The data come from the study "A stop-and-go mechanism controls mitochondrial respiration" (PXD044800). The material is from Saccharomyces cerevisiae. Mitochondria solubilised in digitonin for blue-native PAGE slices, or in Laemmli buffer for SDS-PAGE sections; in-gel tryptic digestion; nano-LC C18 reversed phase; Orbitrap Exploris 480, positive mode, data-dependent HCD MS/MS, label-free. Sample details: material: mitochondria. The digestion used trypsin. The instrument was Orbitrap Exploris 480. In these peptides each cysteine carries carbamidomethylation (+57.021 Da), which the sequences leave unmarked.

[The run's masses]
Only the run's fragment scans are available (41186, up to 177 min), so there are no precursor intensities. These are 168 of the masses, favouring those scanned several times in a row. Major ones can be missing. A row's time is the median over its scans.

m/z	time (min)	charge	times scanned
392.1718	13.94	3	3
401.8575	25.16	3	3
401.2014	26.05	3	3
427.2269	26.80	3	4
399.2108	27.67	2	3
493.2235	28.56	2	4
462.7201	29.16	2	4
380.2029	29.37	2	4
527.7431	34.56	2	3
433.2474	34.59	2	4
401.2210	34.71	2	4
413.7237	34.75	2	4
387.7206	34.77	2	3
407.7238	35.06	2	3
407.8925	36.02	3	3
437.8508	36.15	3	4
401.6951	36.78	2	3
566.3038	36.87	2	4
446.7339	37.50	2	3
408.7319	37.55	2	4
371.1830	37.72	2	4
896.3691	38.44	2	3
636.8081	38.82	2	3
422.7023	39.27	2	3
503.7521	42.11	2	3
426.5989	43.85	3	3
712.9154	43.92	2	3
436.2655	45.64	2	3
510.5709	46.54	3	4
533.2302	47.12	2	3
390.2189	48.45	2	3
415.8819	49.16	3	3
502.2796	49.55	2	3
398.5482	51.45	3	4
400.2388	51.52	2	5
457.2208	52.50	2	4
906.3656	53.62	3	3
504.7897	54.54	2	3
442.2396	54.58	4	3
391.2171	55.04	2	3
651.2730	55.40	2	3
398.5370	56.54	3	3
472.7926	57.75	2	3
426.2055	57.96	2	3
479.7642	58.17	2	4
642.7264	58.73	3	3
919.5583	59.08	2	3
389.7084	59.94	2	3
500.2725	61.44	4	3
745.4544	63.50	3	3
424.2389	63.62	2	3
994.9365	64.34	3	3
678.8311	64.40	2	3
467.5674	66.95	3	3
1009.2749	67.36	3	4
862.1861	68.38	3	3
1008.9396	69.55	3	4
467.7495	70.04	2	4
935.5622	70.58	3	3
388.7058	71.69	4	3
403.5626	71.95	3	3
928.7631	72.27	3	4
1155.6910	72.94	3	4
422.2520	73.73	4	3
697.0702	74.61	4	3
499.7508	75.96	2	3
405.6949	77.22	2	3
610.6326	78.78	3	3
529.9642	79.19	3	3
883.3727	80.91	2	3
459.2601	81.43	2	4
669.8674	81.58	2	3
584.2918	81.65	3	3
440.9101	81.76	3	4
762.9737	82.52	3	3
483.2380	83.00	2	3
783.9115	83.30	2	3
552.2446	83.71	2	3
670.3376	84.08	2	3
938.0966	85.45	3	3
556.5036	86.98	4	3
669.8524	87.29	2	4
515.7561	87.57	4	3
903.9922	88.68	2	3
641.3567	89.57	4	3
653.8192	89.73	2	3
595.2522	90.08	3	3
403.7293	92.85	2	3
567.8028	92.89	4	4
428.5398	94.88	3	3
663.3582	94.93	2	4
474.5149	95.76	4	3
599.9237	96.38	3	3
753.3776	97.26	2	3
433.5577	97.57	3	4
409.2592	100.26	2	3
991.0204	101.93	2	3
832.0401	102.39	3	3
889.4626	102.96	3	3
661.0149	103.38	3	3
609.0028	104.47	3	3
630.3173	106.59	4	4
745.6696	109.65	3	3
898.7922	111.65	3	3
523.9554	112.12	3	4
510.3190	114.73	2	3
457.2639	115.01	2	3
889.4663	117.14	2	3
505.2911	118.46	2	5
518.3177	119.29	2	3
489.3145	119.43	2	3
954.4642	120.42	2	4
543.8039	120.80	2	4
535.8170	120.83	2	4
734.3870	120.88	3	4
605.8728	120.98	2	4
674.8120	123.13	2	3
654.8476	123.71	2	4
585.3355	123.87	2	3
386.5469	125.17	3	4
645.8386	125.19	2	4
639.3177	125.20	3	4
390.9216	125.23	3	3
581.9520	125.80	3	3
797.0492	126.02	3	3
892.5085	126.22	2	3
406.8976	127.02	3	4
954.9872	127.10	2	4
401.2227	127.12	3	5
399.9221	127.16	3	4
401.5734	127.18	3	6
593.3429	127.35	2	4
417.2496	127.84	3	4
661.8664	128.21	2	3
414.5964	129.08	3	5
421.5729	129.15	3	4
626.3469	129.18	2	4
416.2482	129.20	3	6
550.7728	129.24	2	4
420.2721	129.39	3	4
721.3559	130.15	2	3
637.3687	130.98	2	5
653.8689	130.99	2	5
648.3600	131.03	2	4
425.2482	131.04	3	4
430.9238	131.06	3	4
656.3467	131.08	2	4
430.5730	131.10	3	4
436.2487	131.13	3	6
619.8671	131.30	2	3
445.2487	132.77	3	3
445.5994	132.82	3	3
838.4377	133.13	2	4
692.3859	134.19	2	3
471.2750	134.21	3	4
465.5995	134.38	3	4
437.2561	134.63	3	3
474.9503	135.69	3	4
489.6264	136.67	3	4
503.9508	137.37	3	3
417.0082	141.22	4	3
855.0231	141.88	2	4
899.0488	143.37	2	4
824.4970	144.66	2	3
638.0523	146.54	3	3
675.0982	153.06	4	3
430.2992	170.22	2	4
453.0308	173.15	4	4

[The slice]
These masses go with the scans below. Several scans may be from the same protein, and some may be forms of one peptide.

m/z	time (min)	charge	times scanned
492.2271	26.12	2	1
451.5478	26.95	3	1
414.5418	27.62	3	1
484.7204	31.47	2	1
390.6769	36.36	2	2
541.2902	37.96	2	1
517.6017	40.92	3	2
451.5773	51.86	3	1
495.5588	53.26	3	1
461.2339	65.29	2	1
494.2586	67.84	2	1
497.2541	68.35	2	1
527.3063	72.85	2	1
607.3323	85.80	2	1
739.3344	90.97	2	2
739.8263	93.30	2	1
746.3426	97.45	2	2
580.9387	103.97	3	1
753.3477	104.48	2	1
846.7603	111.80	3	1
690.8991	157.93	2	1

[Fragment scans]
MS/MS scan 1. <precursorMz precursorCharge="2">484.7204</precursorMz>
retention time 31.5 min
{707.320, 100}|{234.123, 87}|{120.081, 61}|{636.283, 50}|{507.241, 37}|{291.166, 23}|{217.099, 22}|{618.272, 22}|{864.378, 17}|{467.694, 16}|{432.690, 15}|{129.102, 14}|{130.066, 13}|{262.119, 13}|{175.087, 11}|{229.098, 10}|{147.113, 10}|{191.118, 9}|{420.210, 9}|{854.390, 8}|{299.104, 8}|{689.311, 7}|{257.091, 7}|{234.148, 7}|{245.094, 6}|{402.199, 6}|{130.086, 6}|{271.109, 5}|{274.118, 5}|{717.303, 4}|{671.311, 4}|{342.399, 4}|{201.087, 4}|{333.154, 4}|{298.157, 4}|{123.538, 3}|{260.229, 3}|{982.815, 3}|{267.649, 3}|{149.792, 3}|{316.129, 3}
Fragment ions: y1 +K = 147.113, y2 +S = 234.148, y3 +G = 291.166, y4 +E = 420.210, y5 +S = 507.241, y6 +E = 636.283, y7 +A = 707.320, y8 +F = 854.390, b2 +NF = 262.119, b3 +A = 333.154, y1-H2O = 129.102, y1-NH3 = 130.086, y4-H2O = 402.199, y6-H2O = 618.272, y7-H2O = 689.311, b2-NH3 = 245.094, b3-NH3 = 316.129, a2 = 234.123, int(AE) = 201.087, imm F = 120.081
Proposed peptide: NFAESEGSK
Chance of being right: 99%
Other contenders: none

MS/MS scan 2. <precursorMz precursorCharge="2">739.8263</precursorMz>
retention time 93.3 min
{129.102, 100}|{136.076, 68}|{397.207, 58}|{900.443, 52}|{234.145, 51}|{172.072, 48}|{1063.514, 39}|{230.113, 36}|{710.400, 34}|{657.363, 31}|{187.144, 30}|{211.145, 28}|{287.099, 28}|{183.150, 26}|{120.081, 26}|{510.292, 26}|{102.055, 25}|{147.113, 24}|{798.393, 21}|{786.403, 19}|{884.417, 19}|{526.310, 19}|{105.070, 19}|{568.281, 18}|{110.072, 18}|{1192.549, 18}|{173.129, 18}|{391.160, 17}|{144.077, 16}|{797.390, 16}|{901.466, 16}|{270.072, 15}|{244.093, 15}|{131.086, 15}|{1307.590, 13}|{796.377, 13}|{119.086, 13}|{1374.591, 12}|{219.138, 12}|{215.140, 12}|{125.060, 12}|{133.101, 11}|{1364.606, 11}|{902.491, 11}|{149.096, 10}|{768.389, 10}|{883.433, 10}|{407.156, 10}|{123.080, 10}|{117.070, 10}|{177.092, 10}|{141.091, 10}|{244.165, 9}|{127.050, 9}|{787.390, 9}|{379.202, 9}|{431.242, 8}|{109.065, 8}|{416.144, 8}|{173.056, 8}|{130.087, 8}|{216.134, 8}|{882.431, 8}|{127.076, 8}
Fragment ions: y1 +K = 147.113, y2 +S = 234.145, y3 +Y = 397.207, y4 +L = 510.292, y5 +F = 657.363, y6 +E = 786.403, y7 +N = 900.443, y8 +Y = 1063.514, y9 +E = 1192.549, y10 +N[Deamidated] = 1307.590, y11 +G = 1364.606, b2 +NG = 172.072, b3 +N[Deamidated] = 287.099, b4 +E = 416.144, y1-H2O = 129.102, y1-NH3 = 130.087, y2-H2O = 216.134, y3-H2O = 379.202, y6-H2O = 768.389, y7-H2O = 882.431, y7-NH3 = 883.433, b3-NH3 = 270.072, a2 = 144.077, int(GN[Deamidated]) = 173.056, int(NE) = 244.093, int(NEF) = 391.160, int(EYN) = 407.156, imm E = 102.055, imm F = 120.081, imm Y = 136.076
Proposed peptide: NGN[Deamidated]EYNEFLYSK
Chance of being right: 85%
Other contenders: N[Deamidated]GNEYNEFLYSK [15%]
The peaks do not settle the modification site.

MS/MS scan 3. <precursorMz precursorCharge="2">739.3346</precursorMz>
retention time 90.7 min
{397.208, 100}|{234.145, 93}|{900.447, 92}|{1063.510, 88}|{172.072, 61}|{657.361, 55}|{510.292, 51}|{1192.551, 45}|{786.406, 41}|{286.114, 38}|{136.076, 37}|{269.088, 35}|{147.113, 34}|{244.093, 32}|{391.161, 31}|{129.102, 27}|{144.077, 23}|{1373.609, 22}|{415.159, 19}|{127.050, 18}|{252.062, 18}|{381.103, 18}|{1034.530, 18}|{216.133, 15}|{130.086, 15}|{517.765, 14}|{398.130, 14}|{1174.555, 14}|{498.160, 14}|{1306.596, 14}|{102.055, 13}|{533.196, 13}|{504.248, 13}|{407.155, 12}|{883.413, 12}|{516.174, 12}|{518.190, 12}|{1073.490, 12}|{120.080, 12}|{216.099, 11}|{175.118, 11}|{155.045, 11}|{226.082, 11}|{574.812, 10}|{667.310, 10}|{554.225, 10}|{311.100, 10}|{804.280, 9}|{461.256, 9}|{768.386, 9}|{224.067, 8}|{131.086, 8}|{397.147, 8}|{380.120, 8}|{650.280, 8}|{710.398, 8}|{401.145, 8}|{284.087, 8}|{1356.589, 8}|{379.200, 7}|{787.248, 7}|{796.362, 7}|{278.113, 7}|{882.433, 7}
Compared with scan 2, this peptide measures about 0.98 Da lighter. Recurring here: scan 2's y2, y3, y4, y5, y6, y7, y8 and y9. Moved by the same mass: scan 2's b3 to 286.114, b4 to 415.159, y10 to 1306.596.
Fragment ions: y1 +K = 147.113, y2 +S = 234.145, y3 +Y = 397.208, y4 +L = 510.292, y5 +F = 657.361, y6 +E = 786.406, y7 +N = 900.447, y8 +Y = 1063.510, y9 +E = 1192.551, y10 +N = 1306.596, b2 +NG = 172.072, b3 +N = 286.114, b4 +E = 415.159, y1-H2O = 129.102, y1-NH3 = 130.086, y2-H2O = 216.133, y3-H2O = 379.200, y6-H2O = 768.386, y7-H2O = 882.433, y7-NH3 = 883.413, b2-NH3 = 155.045, b3-NH3 = 269.088, b4-H2O = 397.147, b4-NH3 = 398.130, b7-NH3 = 804.280, a2 = 144.077, int(NE-CO) = 216.099, int(NE-H2O) = 226.082, int(NE) = 244.093, int(YN) = 278.113, int(NEF) = 391.161, int(NEY) = 407.155, int(NEFL) = 504.248, int(YNEF) = 554.225, imm E = 102.055, imm F = 120.080, imm Y = 136.076
Proposed peptide: NGNEYNEFLYSK
Chance of being right: 99%
Other contenders: none

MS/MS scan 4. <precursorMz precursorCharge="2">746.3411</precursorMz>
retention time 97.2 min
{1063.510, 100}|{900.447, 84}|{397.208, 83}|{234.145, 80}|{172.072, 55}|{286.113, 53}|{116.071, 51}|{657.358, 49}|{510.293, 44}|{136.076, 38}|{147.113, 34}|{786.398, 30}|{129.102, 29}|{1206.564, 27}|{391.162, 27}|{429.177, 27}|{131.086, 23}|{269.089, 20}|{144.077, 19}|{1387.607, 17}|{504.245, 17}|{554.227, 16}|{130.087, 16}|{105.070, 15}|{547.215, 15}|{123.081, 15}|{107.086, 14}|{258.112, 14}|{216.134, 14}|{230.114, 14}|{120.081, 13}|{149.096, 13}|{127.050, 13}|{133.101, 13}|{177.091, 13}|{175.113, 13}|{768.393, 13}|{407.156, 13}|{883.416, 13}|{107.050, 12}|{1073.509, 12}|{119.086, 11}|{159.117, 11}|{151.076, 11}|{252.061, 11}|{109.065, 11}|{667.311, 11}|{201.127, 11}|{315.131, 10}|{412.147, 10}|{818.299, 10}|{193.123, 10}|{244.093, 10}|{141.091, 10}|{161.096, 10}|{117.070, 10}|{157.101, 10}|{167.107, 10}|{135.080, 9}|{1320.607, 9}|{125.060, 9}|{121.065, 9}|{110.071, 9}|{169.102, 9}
Compared with scan 3, this peptide measures about 14.01 Da heavier. Recurring here: that scan's y1, y2, y3, y4, y5, y6, y7 and y8. Moved by the same mass: that scan's b4 to 429.177, y9 to 1206.564, y10 to 1320.607.
Fragment ions: y1 +K = 147.113, y2 +S = 234.145, y3 +Y = 397.208, y4 +L = 510.293, y5 +F = 657.358, y6 +E = 786.398, y7 +N = 900.447, y8 +Y = 1063.510, y9 +E[Methyl] = 1206.564, y10 +N = 1320.607, b2 +NG = 172.072, b3 +N = 286.113, b4 +E[Methyl] = 429.177, y1-H2O = 129.102, y1-NH3 = 130.087, y2-H2O = 216.134, y6-H2O = 768.393, y7-NH3 = 883.416, b3-NH3 = 269.089, b4-NH3 = 412.147, b7-NH3 = 818.299, a2 = 144.077, int(NE) = 244.093, int(GNE[Methyl]) = 315.131, int(NEF) = 391.162, int(YNE) = 407.156, int(NEFL) = 504.245, int(YNEF) = 554.227, imm F = 120.081, imm Y = 136.076
Proposed peptide: NGNE[Methyl]YNEFLYSK
Chance of being right: 90%
Other contenders: none

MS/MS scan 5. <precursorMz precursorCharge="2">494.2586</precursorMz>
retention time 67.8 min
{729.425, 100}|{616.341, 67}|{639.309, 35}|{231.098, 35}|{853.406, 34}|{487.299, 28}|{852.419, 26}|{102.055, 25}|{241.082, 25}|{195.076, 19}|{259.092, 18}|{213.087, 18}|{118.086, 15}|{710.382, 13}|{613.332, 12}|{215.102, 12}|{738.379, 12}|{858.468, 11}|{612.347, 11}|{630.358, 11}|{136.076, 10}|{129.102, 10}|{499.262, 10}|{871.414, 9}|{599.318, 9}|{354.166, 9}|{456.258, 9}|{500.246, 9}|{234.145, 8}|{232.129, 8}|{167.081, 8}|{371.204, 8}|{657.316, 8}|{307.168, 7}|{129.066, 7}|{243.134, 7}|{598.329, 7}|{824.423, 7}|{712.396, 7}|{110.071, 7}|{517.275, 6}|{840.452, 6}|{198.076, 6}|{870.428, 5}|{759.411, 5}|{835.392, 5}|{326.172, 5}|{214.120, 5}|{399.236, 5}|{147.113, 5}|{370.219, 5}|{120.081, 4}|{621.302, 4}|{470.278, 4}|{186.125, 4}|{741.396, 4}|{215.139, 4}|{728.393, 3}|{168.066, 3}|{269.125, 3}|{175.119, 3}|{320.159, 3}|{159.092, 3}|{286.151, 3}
Fragment ions: y1 +V = 118.086, y2 +N = 232.129, y4 +RV = 487.299, y5 +E = 616.341, y6 +L = 729.425, y7 +E = 858.468, b2 +EE = 259.092, b5 +LER = 657.316, b7 +VN = 870.428, y2-H2O = 214.120, y2-NH3 = 215.102, y5-H2O = 598.329, y5-NH3 = 599.318, y6-NH3 = 712.396, y7-H2O = 840.452, b2-H2O = 241.082, b3-H2O = 354.166, b5-H2O = 639.309, b5-H2O^2 = 320.159, b6-H2O = 738.379, b7-H2O = 852.419, b7-NH3 = 853.406, a1 = 102.055, a2 = 231.098, int(EL-CO) = 215.139, int(EL) = 243.134, int(ER) = 286.151, int(RVN) = 370.219, int(LER) = 399.236, int(ERVN) = 499.262
Proposed peptide: EELERVNV
Chance of being right: 99%
Other contenders: none

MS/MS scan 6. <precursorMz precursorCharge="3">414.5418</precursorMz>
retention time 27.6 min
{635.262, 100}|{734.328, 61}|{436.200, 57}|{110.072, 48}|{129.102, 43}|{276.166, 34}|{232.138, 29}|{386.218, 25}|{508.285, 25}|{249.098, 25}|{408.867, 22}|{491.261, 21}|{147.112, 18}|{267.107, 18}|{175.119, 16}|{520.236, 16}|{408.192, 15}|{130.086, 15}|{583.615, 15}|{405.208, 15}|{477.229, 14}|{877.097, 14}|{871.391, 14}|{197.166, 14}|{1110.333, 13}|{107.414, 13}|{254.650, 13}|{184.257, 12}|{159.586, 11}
Fragment ions: y1 +R = 175.119, y2 +T = 276.166, y3 +E = 405.208, y4 +D = 520.236, y5 +D = 635.262, y6 +V = 734.328, y7 +H = 871.391, y7^2 = 436.200, b4 = 508.285, b4^2 = 254.650, b4-NH3 = 491.261, precursor-NH3^3 = 408.867, int(EH-H2O) = 249.098, int(EH) = 267.107, imm H = 110.072
Proposed peptide: KIEHVDDETR
Chance of being right: 99%
Other contenders: none

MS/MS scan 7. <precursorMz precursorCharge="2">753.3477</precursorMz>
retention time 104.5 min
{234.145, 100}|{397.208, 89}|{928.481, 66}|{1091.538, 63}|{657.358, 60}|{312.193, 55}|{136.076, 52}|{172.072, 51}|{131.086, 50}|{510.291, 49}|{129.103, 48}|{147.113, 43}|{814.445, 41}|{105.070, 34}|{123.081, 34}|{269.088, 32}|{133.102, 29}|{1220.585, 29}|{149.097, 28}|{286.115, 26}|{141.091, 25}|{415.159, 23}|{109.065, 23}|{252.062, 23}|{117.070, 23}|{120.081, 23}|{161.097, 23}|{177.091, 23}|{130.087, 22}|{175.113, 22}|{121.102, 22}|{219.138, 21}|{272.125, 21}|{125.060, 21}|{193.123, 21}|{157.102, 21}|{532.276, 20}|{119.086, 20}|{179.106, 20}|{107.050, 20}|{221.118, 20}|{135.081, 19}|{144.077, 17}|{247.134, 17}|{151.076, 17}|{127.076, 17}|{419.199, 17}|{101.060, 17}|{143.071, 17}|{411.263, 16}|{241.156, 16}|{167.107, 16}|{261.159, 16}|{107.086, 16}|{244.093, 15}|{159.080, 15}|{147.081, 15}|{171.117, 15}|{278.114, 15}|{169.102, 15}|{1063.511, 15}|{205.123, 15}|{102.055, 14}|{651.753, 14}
Fragment ions: no ion series assigned
Proposed peptide: unassigned

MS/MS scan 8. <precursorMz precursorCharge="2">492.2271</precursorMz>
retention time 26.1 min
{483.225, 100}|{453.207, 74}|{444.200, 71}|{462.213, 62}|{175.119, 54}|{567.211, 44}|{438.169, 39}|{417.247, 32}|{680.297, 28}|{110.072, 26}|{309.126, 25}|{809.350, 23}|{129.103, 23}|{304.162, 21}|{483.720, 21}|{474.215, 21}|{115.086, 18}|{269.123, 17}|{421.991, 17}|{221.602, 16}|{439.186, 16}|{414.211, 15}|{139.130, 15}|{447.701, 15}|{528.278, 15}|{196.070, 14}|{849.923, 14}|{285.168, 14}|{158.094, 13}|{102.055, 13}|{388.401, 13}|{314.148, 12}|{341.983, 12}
Fragment ions: y1 +R = 175.119, y2 +E = 304.162, y3 +L = 417.247, b3 +AGR = 285.168, b4 +E[Cation:Al] = 438.169, b5 +E = 567.211, b6 +L = 680.297, y1-NH3 = 158.094, y4-H2O = 528.278, y7-H2O^2 = 447.701, precursor-H2O^2 = 483.225, precursor-NH3^2 = 483.720, imm E = 102.055
Proposed peptide: AGREELER and an aluminium ion in place of three protons (+23.958 Da), position not fixed by the fragments
Chance of being right: 90%
Other contenders: none

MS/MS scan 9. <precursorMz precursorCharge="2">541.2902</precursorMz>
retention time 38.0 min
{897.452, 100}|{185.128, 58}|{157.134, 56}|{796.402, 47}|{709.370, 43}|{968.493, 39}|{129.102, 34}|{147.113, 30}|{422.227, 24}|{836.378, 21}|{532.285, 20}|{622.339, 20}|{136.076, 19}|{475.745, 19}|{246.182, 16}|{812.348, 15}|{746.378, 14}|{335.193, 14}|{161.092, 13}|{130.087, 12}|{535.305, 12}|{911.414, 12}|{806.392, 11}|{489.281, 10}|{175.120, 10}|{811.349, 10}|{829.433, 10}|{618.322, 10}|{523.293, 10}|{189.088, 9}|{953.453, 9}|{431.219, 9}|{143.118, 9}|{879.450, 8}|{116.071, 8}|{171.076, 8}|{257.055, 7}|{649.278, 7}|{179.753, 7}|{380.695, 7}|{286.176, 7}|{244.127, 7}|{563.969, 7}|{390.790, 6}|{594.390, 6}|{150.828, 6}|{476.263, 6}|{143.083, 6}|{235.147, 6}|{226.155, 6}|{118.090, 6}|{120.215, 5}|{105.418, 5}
Fragment ions: y1 +K = 147.113, y3 +ST = 335.193, y4 +S = 422.227, y5 +I = 535.305, y6 +S = 622.339, y7 +S = 709.370, y8 +S = 796.402, y9 +T = 897.452, y10 +A = 968.493, b2 +LA = 185.128, b3 +T = 286.176, y1-H2O = 129.102, y1-NH3 = 130.087, y9-H2O = 879.450, y10-H2O^2 = 475.745, a2 = 157.134, precursor-H2O^2 = 532.285, int(TS-CO) = 161.092, int(TS-H2O) = 171.076, int(TS) = 189.088
Proposed peptide: LATSSSISSTK
Chance of being right: 99%
Other contenders: none

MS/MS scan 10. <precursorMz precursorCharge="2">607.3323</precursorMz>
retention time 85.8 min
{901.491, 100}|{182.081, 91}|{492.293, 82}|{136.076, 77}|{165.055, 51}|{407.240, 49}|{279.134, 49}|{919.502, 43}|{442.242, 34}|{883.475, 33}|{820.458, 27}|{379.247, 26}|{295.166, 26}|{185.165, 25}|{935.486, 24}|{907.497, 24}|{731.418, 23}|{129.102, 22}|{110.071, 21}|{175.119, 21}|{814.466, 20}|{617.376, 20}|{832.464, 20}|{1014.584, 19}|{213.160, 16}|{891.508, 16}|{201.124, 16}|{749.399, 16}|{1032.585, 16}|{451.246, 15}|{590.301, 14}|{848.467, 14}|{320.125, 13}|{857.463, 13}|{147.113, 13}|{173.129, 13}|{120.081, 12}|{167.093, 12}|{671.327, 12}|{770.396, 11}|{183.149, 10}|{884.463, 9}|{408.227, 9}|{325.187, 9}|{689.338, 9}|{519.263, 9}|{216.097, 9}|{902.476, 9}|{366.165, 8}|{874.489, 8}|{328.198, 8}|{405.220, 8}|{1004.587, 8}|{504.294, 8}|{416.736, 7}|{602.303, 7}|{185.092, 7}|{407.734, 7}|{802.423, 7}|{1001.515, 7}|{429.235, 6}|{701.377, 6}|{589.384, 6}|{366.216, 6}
Fragment ions: y1 +Y = 182.081, y2 +L = 295.166, y9 = 1001.515, b2 +LV = 213.160, b4 +GH = 407.240, b5 +P = 504.294, b6 +I = 617.376, b7 +N = 731.418, b7^2 = 366.216, b8 +T = 832.464, b8^2 = 416.736, b9 +S = 919.502, b10 +L = 1032.585, b8-H2O = 814.466, b8-H2O^2 = 407.734, b8-NH3^2 = 408.227, b9-H2O = 901.491, b9-NH3 = 902.476, b9-H2O^2 = 451.246, b10-H2O = 1014.584, a2 = 185.165, a4 = 379.247, a6 = 589.384, a9 = 891.508, a10 = 1004.587, int(SL-CO) = 173.129, int(SL) = 201.124, int(NT) = 216.097, int(PIN) = 325.187, imm H = 110.071, imm Y = 136.076
Proposed peptide: LVGHPINTSLY
Chance of being right: 99%
Other contenders: none

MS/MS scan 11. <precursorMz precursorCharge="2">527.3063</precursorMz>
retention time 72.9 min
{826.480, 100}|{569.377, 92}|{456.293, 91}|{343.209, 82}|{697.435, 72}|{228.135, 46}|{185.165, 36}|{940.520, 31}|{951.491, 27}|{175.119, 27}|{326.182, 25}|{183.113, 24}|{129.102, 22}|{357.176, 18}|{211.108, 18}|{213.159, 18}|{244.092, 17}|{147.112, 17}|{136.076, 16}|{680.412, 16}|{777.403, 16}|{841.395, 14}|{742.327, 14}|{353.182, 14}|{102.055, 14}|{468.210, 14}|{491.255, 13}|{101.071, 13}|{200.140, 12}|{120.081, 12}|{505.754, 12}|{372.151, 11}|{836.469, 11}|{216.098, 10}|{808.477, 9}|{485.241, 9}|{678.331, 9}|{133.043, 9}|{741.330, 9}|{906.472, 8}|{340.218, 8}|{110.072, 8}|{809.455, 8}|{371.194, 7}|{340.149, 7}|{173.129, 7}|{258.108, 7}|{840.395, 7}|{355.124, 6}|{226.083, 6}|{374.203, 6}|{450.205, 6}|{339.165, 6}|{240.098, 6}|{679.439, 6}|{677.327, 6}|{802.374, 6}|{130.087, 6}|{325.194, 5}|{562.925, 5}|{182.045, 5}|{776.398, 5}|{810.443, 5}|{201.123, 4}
Fragment ions: y1 +R = 175.119, y3 +PA = 343.209, y4 +L = 456.293, y5 +I = 569.377, y6 +Q = 697.435, y7 +E = 826.480, y8 +N = 940.520, b2 +LN = 228.135, b3 +E = 357.176, b4 +Q = 485.241, y3-NH3 = 326.182, y6-NH3 = 680.412, y7-NH3 = 809.455, b2-NH3 = 211.108, b3-H2O = 339.165, b3-NH3 = 340.149, b4-NH3 = 468.210, a2 = 200.140, int(NE-CO) = 216.098, int(NE-H2O) = 226.083, int(EQ-H2O) = 240.098, int(NE) = 244.092, int(EQ) = 258.108, int(EQI-H2O) = 353.182, int(EQI) = 371.194, int(NEQ) = 372.151, imm Q = 101.071, imm E = 102.055
Proposed peptide: LNEQILPAR
Chance of being right: 99%
Other contenders: none

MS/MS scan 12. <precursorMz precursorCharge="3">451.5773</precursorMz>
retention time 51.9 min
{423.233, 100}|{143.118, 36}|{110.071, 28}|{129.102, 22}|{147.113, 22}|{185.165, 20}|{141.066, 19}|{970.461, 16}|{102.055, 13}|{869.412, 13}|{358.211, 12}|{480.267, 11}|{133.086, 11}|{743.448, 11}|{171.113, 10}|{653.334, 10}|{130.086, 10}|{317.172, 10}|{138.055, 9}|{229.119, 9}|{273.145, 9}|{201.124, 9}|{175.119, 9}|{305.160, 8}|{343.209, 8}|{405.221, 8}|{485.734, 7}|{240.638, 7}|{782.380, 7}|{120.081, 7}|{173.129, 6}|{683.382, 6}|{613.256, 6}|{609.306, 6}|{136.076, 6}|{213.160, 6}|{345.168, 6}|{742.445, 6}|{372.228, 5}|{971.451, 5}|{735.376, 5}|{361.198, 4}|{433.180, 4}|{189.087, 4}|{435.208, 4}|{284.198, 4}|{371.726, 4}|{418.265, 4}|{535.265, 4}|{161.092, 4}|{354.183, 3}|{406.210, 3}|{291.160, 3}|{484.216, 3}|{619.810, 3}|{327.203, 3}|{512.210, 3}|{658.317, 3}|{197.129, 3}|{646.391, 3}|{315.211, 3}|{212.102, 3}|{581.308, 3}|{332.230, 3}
Fragment ions: y1 +K = 147.113, y3 +PN = 358.211, y6 +SAH = 653.334, y7 +E = 782.380, y8 +S = 869.412, y8^2 = 435.208, y9 +T = 970.461, y9^2 = 485.734, y10^2 +V = 535.265, b2 +GI = 171.113, b3 +L = 284.198, y1-H2O = 129.102, y1-NH3 = 130.086, a2 = 143.118, imm E = 102.055, imm H = 110.071
Proposed peptide: GILVTSESAHPNK
Chance of being right: 99%
Other contenders: none

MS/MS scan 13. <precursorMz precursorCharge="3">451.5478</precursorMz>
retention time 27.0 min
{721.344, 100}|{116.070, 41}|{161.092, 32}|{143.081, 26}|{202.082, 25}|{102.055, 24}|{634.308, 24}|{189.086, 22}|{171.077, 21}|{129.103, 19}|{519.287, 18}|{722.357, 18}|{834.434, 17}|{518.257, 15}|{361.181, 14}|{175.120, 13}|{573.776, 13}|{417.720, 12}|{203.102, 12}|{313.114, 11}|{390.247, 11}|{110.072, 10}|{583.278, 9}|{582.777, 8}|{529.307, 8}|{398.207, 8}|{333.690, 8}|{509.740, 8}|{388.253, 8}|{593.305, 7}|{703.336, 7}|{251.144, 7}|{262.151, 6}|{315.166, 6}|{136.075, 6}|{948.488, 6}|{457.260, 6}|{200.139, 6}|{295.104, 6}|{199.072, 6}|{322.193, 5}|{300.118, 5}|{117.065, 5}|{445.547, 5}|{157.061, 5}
Fragment ions: y1 +R = 175.120, y2 +S = 262.151, y3 +K = 390.247, y4 +E = 519.287, y5 +D = 634.308, y6 +S = 721.344, y6^2 = 361.181, y7 +I = 834.434, y7^2 = 417.720, y8 +N = 948.488, y9^2 +S = 518.257, y10^2 +E = 582.777, b2 +ST = 189.086, y4-H2O^2 = 251.144, y6-H2O = 703.336, y9-NH3^2 = 509.740, y10-H2O^2 = 573.776, b2-H2O = 171.077, b3-H2O = 300.118, a2 = 161.092, precursor-H2O^3 = 445.547, int(SN) = 202.082, int(SNI) = 315.166, imm E = 102.055, y10^2+i = 583.278
Proposed peptide: STESNISDEKSR
Chance of being right: 99%
Other contenders: none

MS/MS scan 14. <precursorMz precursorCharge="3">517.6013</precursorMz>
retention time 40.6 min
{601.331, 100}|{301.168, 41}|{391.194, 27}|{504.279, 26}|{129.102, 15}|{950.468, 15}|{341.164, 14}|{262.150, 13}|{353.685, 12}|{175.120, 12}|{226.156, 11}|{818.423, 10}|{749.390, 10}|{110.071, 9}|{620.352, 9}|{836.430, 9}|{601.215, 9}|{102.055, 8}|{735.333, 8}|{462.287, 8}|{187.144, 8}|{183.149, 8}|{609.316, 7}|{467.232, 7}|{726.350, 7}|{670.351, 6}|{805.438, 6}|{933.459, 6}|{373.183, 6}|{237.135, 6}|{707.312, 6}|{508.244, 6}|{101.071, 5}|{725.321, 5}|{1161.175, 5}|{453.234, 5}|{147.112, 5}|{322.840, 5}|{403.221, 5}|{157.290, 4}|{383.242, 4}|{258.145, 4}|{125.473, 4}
Fragment ions: y1 +R = 175.120, y2 +S = 262.150, y3 +E = 391.194, y4 +I = 504.279, y5 +P = 601.331, y5^2 = 301.168, b2 +KP = 226.156, b4 +HV = 462.287, b6 +AS = 620.352, b7 +E = 749.390, b8 +S = 836.430, b9 +N = 950.468, y3-H2O = 373.183, b8-H2O = 818.423, b9-NH3 = 933.459, b9-NH3^2 = 467.232, int(HV) = 237.135, int(VAS) = 258.145, imm E = 102.055, imm H = 110.071
Proposed peptide: KPHVASESNPIESR
Chance of being right: 99%
Other contenders: none

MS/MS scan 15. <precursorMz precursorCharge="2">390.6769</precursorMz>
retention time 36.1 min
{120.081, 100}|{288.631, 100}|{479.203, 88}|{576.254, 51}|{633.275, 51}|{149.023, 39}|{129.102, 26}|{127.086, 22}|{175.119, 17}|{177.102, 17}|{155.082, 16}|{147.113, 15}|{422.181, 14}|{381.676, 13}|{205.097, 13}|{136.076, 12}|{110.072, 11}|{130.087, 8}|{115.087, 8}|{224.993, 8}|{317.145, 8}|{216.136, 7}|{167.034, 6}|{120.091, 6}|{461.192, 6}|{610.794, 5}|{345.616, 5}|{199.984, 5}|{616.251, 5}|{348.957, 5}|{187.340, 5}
Fragment ions: y1 +R = 175.119, y3 +SC = 422.181, y4 +G = 479.203, y5 +P = 576.254, y5^2 = 288.631, y6 +G = 633.275, y6^2 = 317.145, b2 +FG = 205.097, y4-H2O = 461.192, y6-NH3 = 616.251, a2 = 177.102, precursor-H2O^2 = 381.676, int(GP-CO) = 127.086, int(GP) = 155.082, imm F = 120.081
Proposed peptide: FGPGSCR
Chance of being right: 99%
Other contenders: none

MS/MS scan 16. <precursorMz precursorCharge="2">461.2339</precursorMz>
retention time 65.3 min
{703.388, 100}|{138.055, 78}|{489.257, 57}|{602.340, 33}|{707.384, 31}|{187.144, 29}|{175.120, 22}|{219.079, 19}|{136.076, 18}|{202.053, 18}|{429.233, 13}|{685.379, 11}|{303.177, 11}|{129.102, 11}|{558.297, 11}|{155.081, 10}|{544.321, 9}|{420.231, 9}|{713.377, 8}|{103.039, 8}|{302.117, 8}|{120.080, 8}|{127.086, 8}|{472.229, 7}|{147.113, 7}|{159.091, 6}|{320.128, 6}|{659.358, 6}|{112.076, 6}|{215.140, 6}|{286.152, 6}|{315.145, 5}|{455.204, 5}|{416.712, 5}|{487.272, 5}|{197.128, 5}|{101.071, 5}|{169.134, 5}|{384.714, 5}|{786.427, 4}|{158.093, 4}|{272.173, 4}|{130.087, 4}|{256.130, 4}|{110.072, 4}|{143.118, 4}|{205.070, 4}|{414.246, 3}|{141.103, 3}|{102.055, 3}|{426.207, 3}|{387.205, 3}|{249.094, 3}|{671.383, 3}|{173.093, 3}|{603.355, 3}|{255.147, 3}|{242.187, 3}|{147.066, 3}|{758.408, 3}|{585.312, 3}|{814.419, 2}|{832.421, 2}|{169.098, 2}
Fragment ions: y1 +R = 175.120, y2 +Q = 303.177, y3 +W = 489.257, y4 +I = 602.340, y5 +T = 703.388, b2 +AM[Oxidation] = 219.079, b3 +T = 320.128, y1-NH3 = 158.093, y2-NH3 = 286.152, y3-NH3 = 472.229, y4-NH3 = 585.312, y5-H2O = 685.379, y6-CH4SO = 786.427, y6-H2O^2 = 416.712, b2-CH4SO = 155.081, b3-CH4SO = 256.130, b3-H2O = 302.117, precursor-CH4SO^2 = 429.233, int(TI-CO) = 187.144, int(TI-H2O) = 197.128, int(TI) = 215.140, int(WQ) = 315.145, imm Q = 101.071, imm W = 159.091
Proposed peptide: AM[Oxidation]TIWQR
Chance of being right: 99%
Other contenders: none

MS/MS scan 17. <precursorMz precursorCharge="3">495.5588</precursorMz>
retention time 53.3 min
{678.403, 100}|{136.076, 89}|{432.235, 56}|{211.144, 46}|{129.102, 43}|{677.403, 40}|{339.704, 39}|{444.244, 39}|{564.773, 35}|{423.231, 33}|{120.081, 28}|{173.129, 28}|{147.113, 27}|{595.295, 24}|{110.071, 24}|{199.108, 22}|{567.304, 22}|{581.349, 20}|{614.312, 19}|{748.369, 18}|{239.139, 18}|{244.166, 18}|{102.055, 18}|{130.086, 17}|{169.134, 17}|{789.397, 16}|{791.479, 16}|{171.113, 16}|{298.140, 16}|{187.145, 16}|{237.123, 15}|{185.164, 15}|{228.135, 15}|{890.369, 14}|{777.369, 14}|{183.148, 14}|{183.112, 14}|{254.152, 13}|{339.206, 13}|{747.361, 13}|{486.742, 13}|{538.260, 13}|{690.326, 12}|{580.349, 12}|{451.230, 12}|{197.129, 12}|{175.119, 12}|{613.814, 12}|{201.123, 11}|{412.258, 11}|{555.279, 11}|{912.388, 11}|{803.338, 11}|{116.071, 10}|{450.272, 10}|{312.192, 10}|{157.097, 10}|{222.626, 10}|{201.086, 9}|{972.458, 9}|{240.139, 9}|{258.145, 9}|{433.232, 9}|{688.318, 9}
Fragment ions: y1 +K = 147.113, y4 +PAE = 444.244, y4^2 = 222.626, y6 +DE = 688.318, y7 +D = 803.338, y8 +S = 890.369, b3 +RFQ = 432.235, b4 +Y = 595.295, b7 +SDD = 912.388, y1-H2O = 129.102, y1-NH3 = 130.086, y2-H2O = 258.145, y5-H2O = 555.279, a4 = 567.304, int(EPA) = 298.140, imm E = 102.055, imm F = 120.081, imm Y = 136.076
Proposed peptide: RFQYSDDEPAEK
Chance of being right: 99%
Other contenders: none

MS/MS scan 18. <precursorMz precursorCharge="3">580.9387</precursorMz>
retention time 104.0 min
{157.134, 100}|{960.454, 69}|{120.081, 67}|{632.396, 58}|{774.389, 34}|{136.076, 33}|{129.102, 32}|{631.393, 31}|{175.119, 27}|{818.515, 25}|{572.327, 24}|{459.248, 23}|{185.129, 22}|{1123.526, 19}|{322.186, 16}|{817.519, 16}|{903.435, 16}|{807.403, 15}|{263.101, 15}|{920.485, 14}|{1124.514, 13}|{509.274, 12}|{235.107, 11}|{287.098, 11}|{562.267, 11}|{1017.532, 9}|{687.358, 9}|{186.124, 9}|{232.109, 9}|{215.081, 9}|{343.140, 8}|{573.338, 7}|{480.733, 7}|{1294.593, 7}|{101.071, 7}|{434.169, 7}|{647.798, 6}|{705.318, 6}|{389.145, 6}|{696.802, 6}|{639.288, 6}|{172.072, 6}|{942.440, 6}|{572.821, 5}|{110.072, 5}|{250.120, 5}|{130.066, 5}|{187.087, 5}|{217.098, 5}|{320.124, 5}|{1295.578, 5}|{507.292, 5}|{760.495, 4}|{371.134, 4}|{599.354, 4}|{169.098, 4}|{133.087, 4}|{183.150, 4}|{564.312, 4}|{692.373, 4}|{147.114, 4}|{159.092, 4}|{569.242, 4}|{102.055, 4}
Fragment ions: y1 +R = 175.119, y2 +F = 322.186, y3 +H = 459.248, y4 +I = 572.327, y5 +D = 687.358, y6 +S = 774.389, y7 +E = 903.435, y8 +G = 960.454, y8^2 = 480.733, y9 +Y = 1123.526, y9^2 = 562.267, y11 +GN = 1294.593, y11^2 = 647.798, y12^2 +D = 705.318, b2 +AI = 185.129, y8-H2O = 942.440, y11-NH3^2 = 639.288, y12-NH3^2 = 696.802, a2 = 157.134, int(GN) = 172.072, int(FD-CO) = 235.107, int(FD) = 263.101, int(DGN) = 287.098, int(FDG) = 320.124, int(FDGN) = 434.169, imm E = 102.055, imm H = 110.072, imm F = 120.081, imm Y = 136.076
Proposed peptide: AIFDGNYGESDIHFR
Chance of being right: 99%
Other contenders: none

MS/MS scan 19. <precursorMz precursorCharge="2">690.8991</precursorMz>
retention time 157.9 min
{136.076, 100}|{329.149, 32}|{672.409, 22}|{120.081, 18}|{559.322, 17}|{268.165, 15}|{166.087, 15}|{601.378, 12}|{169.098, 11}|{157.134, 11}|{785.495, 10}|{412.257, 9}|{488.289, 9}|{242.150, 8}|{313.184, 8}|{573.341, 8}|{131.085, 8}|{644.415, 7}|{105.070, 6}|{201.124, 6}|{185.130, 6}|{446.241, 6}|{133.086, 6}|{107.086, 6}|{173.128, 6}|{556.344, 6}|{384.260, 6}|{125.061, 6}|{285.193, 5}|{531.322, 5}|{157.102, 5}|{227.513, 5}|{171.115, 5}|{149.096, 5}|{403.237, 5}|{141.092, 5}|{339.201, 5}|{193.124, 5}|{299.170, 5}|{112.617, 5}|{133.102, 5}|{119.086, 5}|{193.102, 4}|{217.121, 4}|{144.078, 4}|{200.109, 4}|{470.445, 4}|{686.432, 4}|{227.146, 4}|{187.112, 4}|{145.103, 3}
Fragment ions: y1 +F = 166.087, y2 +Y = 329.149, b2 +AI = 185.130, b3 +G = 242.150, b4 +A = 313.184, b5 +V = 412.257, b6 +F = 559.322, b7 +I = 672.409, b8 +L = 785.495, a2 = 157.134, a4 = 285.193, a5 = 384.260, a7 = 644.415, int(PA) = 169.098, int(IG) = 171.115, int(PAV) = 268.165, imm F = 120.081, imm Y = 136.076
Proposed peptide: AIGAVFILPAVYF
Chance of being right: 99%
Other contenders: none

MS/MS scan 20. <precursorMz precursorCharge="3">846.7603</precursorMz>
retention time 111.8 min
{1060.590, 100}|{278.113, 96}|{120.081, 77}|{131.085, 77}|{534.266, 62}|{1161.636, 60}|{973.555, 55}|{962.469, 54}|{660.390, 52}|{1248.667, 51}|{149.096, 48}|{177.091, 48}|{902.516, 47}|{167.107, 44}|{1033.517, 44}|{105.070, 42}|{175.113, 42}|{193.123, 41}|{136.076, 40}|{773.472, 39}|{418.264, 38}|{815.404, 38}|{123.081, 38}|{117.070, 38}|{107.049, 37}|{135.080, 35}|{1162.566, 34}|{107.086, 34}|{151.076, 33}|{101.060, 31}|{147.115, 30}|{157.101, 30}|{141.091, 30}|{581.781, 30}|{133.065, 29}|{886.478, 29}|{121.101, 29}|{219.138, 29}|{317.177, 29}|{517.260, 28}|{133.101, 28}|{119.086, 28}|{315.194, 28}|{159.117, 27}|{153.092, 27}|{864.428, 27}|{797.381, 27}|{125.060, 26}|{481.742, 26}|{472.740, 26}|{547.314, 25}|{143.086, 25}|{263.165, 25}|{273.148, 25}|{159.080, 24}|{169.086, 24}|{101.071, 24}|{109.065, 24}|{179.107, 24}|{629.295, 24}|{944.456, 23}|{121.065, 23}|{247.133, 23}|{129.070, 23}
Fragment ions: no ion series assigned
Proposed peptide: unidentified

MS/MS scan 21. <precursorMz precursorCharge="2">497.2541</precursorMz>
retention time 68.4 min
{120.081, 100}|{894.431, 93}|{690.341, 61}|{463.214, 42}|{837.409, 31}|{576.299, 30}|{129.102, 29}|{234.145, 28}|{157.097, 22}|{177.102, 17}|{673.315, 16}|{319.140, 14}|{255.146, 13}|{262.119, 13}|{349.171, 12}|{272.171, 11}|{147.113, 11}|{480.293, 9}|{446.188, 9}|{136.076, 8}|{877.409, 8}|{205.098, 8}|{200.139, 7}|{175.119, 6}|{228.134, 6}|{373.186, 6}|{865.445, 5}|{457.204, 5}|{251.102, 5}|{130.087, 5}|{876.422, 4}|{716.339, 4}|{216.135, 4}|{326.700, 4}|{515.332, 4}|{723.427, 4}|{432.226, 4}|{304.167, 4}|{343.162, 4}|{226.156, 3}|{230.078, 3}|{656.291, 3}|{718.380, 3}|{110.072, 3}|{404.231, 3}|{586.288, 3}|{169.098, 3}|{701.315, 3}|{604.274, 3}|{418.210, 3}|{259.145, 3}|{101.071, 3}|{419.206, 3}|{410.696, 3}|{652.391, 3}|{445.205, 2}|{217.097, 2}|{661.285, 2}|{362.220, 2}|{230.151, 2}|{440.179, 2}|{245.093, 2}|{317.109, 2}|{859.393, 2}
Fragment ions: y1 +K = 147.113, y2 +S = 234.145, y3 +D = 349.171, y4 +N = 463.214, y5 +I = 576.299, y6 +N = 690.341, y7 +F = 837.409, y7^2 = 419.206, y8 +G = 894.431, b2 +VG = 157.097, b3 +F = 304.167, b4 +N = 418.210, y1-NH3 = 130.087, y2-H2O = 216.135, y4-H2O = 445.205, y4-NH3 = 446.188, y6-NH3 = 673.315, y7-NH3^2 = 410.696, y8-H2O = 876.422, y8-NH3 = 877.409, a2 = 129.102, int(GF-CO) = 177.102, int(NI-CO) = 200.139, int(GF) = 205.098, int(NI) = 228.134, int(ND) = 230.078, int(FN) = 262.119, int(NDS) = 317.109, int(GFN) = 319.140, int(IND) = 343.162, int(GFNI) = 432.226, int(NIND) = 457.204, imm F = 120.081
Proposed peptide: VGFNINDSK
Chance of being right: 99%
Other contenders: none

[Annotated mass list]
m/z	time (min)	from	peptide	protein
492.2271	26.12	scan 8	AGREELER, carrying an aluminium ion in place of three protons (+23.958 Da) at an undetermined site	QCR8
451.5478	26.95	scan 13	STESNISDEKSR	POM152
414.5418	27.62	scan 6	KIEHVDDETR	PEX13
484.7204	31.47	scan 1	NFAESEGSK	PEX13
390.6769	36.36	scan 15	FGPGSCR	-
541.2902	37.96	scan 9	LATSSSISSTK	MRPL49
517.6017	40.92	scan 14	KPHVASESNPIESR	COX15
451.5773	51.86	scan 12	GILVTSESAHPNK	YNR021W
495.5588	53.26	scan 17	RFQYSDDEPAEK	POM152
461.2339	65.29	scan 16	AM[Oxidation]TIWQR	YNR021W
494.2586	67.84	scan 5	EELERVNV	QCR8
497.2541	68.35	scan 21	VGFNINDSK	YNR021W
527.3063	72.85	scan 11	LNEQILPAR	OMS1
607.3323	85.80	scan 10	LVGHPINTSLY	MRPL49
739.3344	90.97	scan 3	NGNEYNEFLYSK	QCR8
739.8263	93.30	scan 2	NGN[Deamidated]EYNEFLYSK (site uncertain)	QCR8
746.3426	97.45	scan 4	NGNE[Methyl]YNEFLYSK	QCR8
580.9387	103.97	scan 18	AIFDGNYGESDIHFR	POM152
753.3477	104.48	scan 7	unlabelled	-
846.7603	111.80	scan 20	unlabelled	-
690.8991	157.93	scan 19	AIGAVFILPAVYF	COX15

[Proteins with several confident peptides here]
- Scans 1 and 6: 2 peptides of Peroxisomal membrane protein PEX13 (PEX13, P80667). These scans cover residues 225-233 and 375-384 of its 386 residues.
- Scans 2, 3, 4, 5 and 8: 3 peptides of Cytochrome b-c1 complex subunit 8, mitochondrial (QCR8, P08525). These scans cover residues 72-94 of its 94 residues.
- Scans 9 and 10: 2 peptides of Large ribosomal subunit protein bL21m (MRPL49, P40858). These scans cover residues 28-38 and 104-114 of its 161 residues.
- Scans 12, 16 and 21: 3 peptides of UPF0674 endoplasmic reticulum membrane protein YNR021W (YNR021W, P53723). These scans cover residues 33-39, 93-101 and 170-182 of its 404 residues.
- Scans 13, 17 and 18: 3 peptides of Nucleoporin POM152 (POM152, P39685). These scans cover residues 41-52, 63-74 and 1005-1019 of its 1337 residues.
- Scans 14 and 19: 2 peptides of Heme A synthase COX15 (COX15, P40086). These scans cover residues 66-79 and 175-187 of its 486 residues.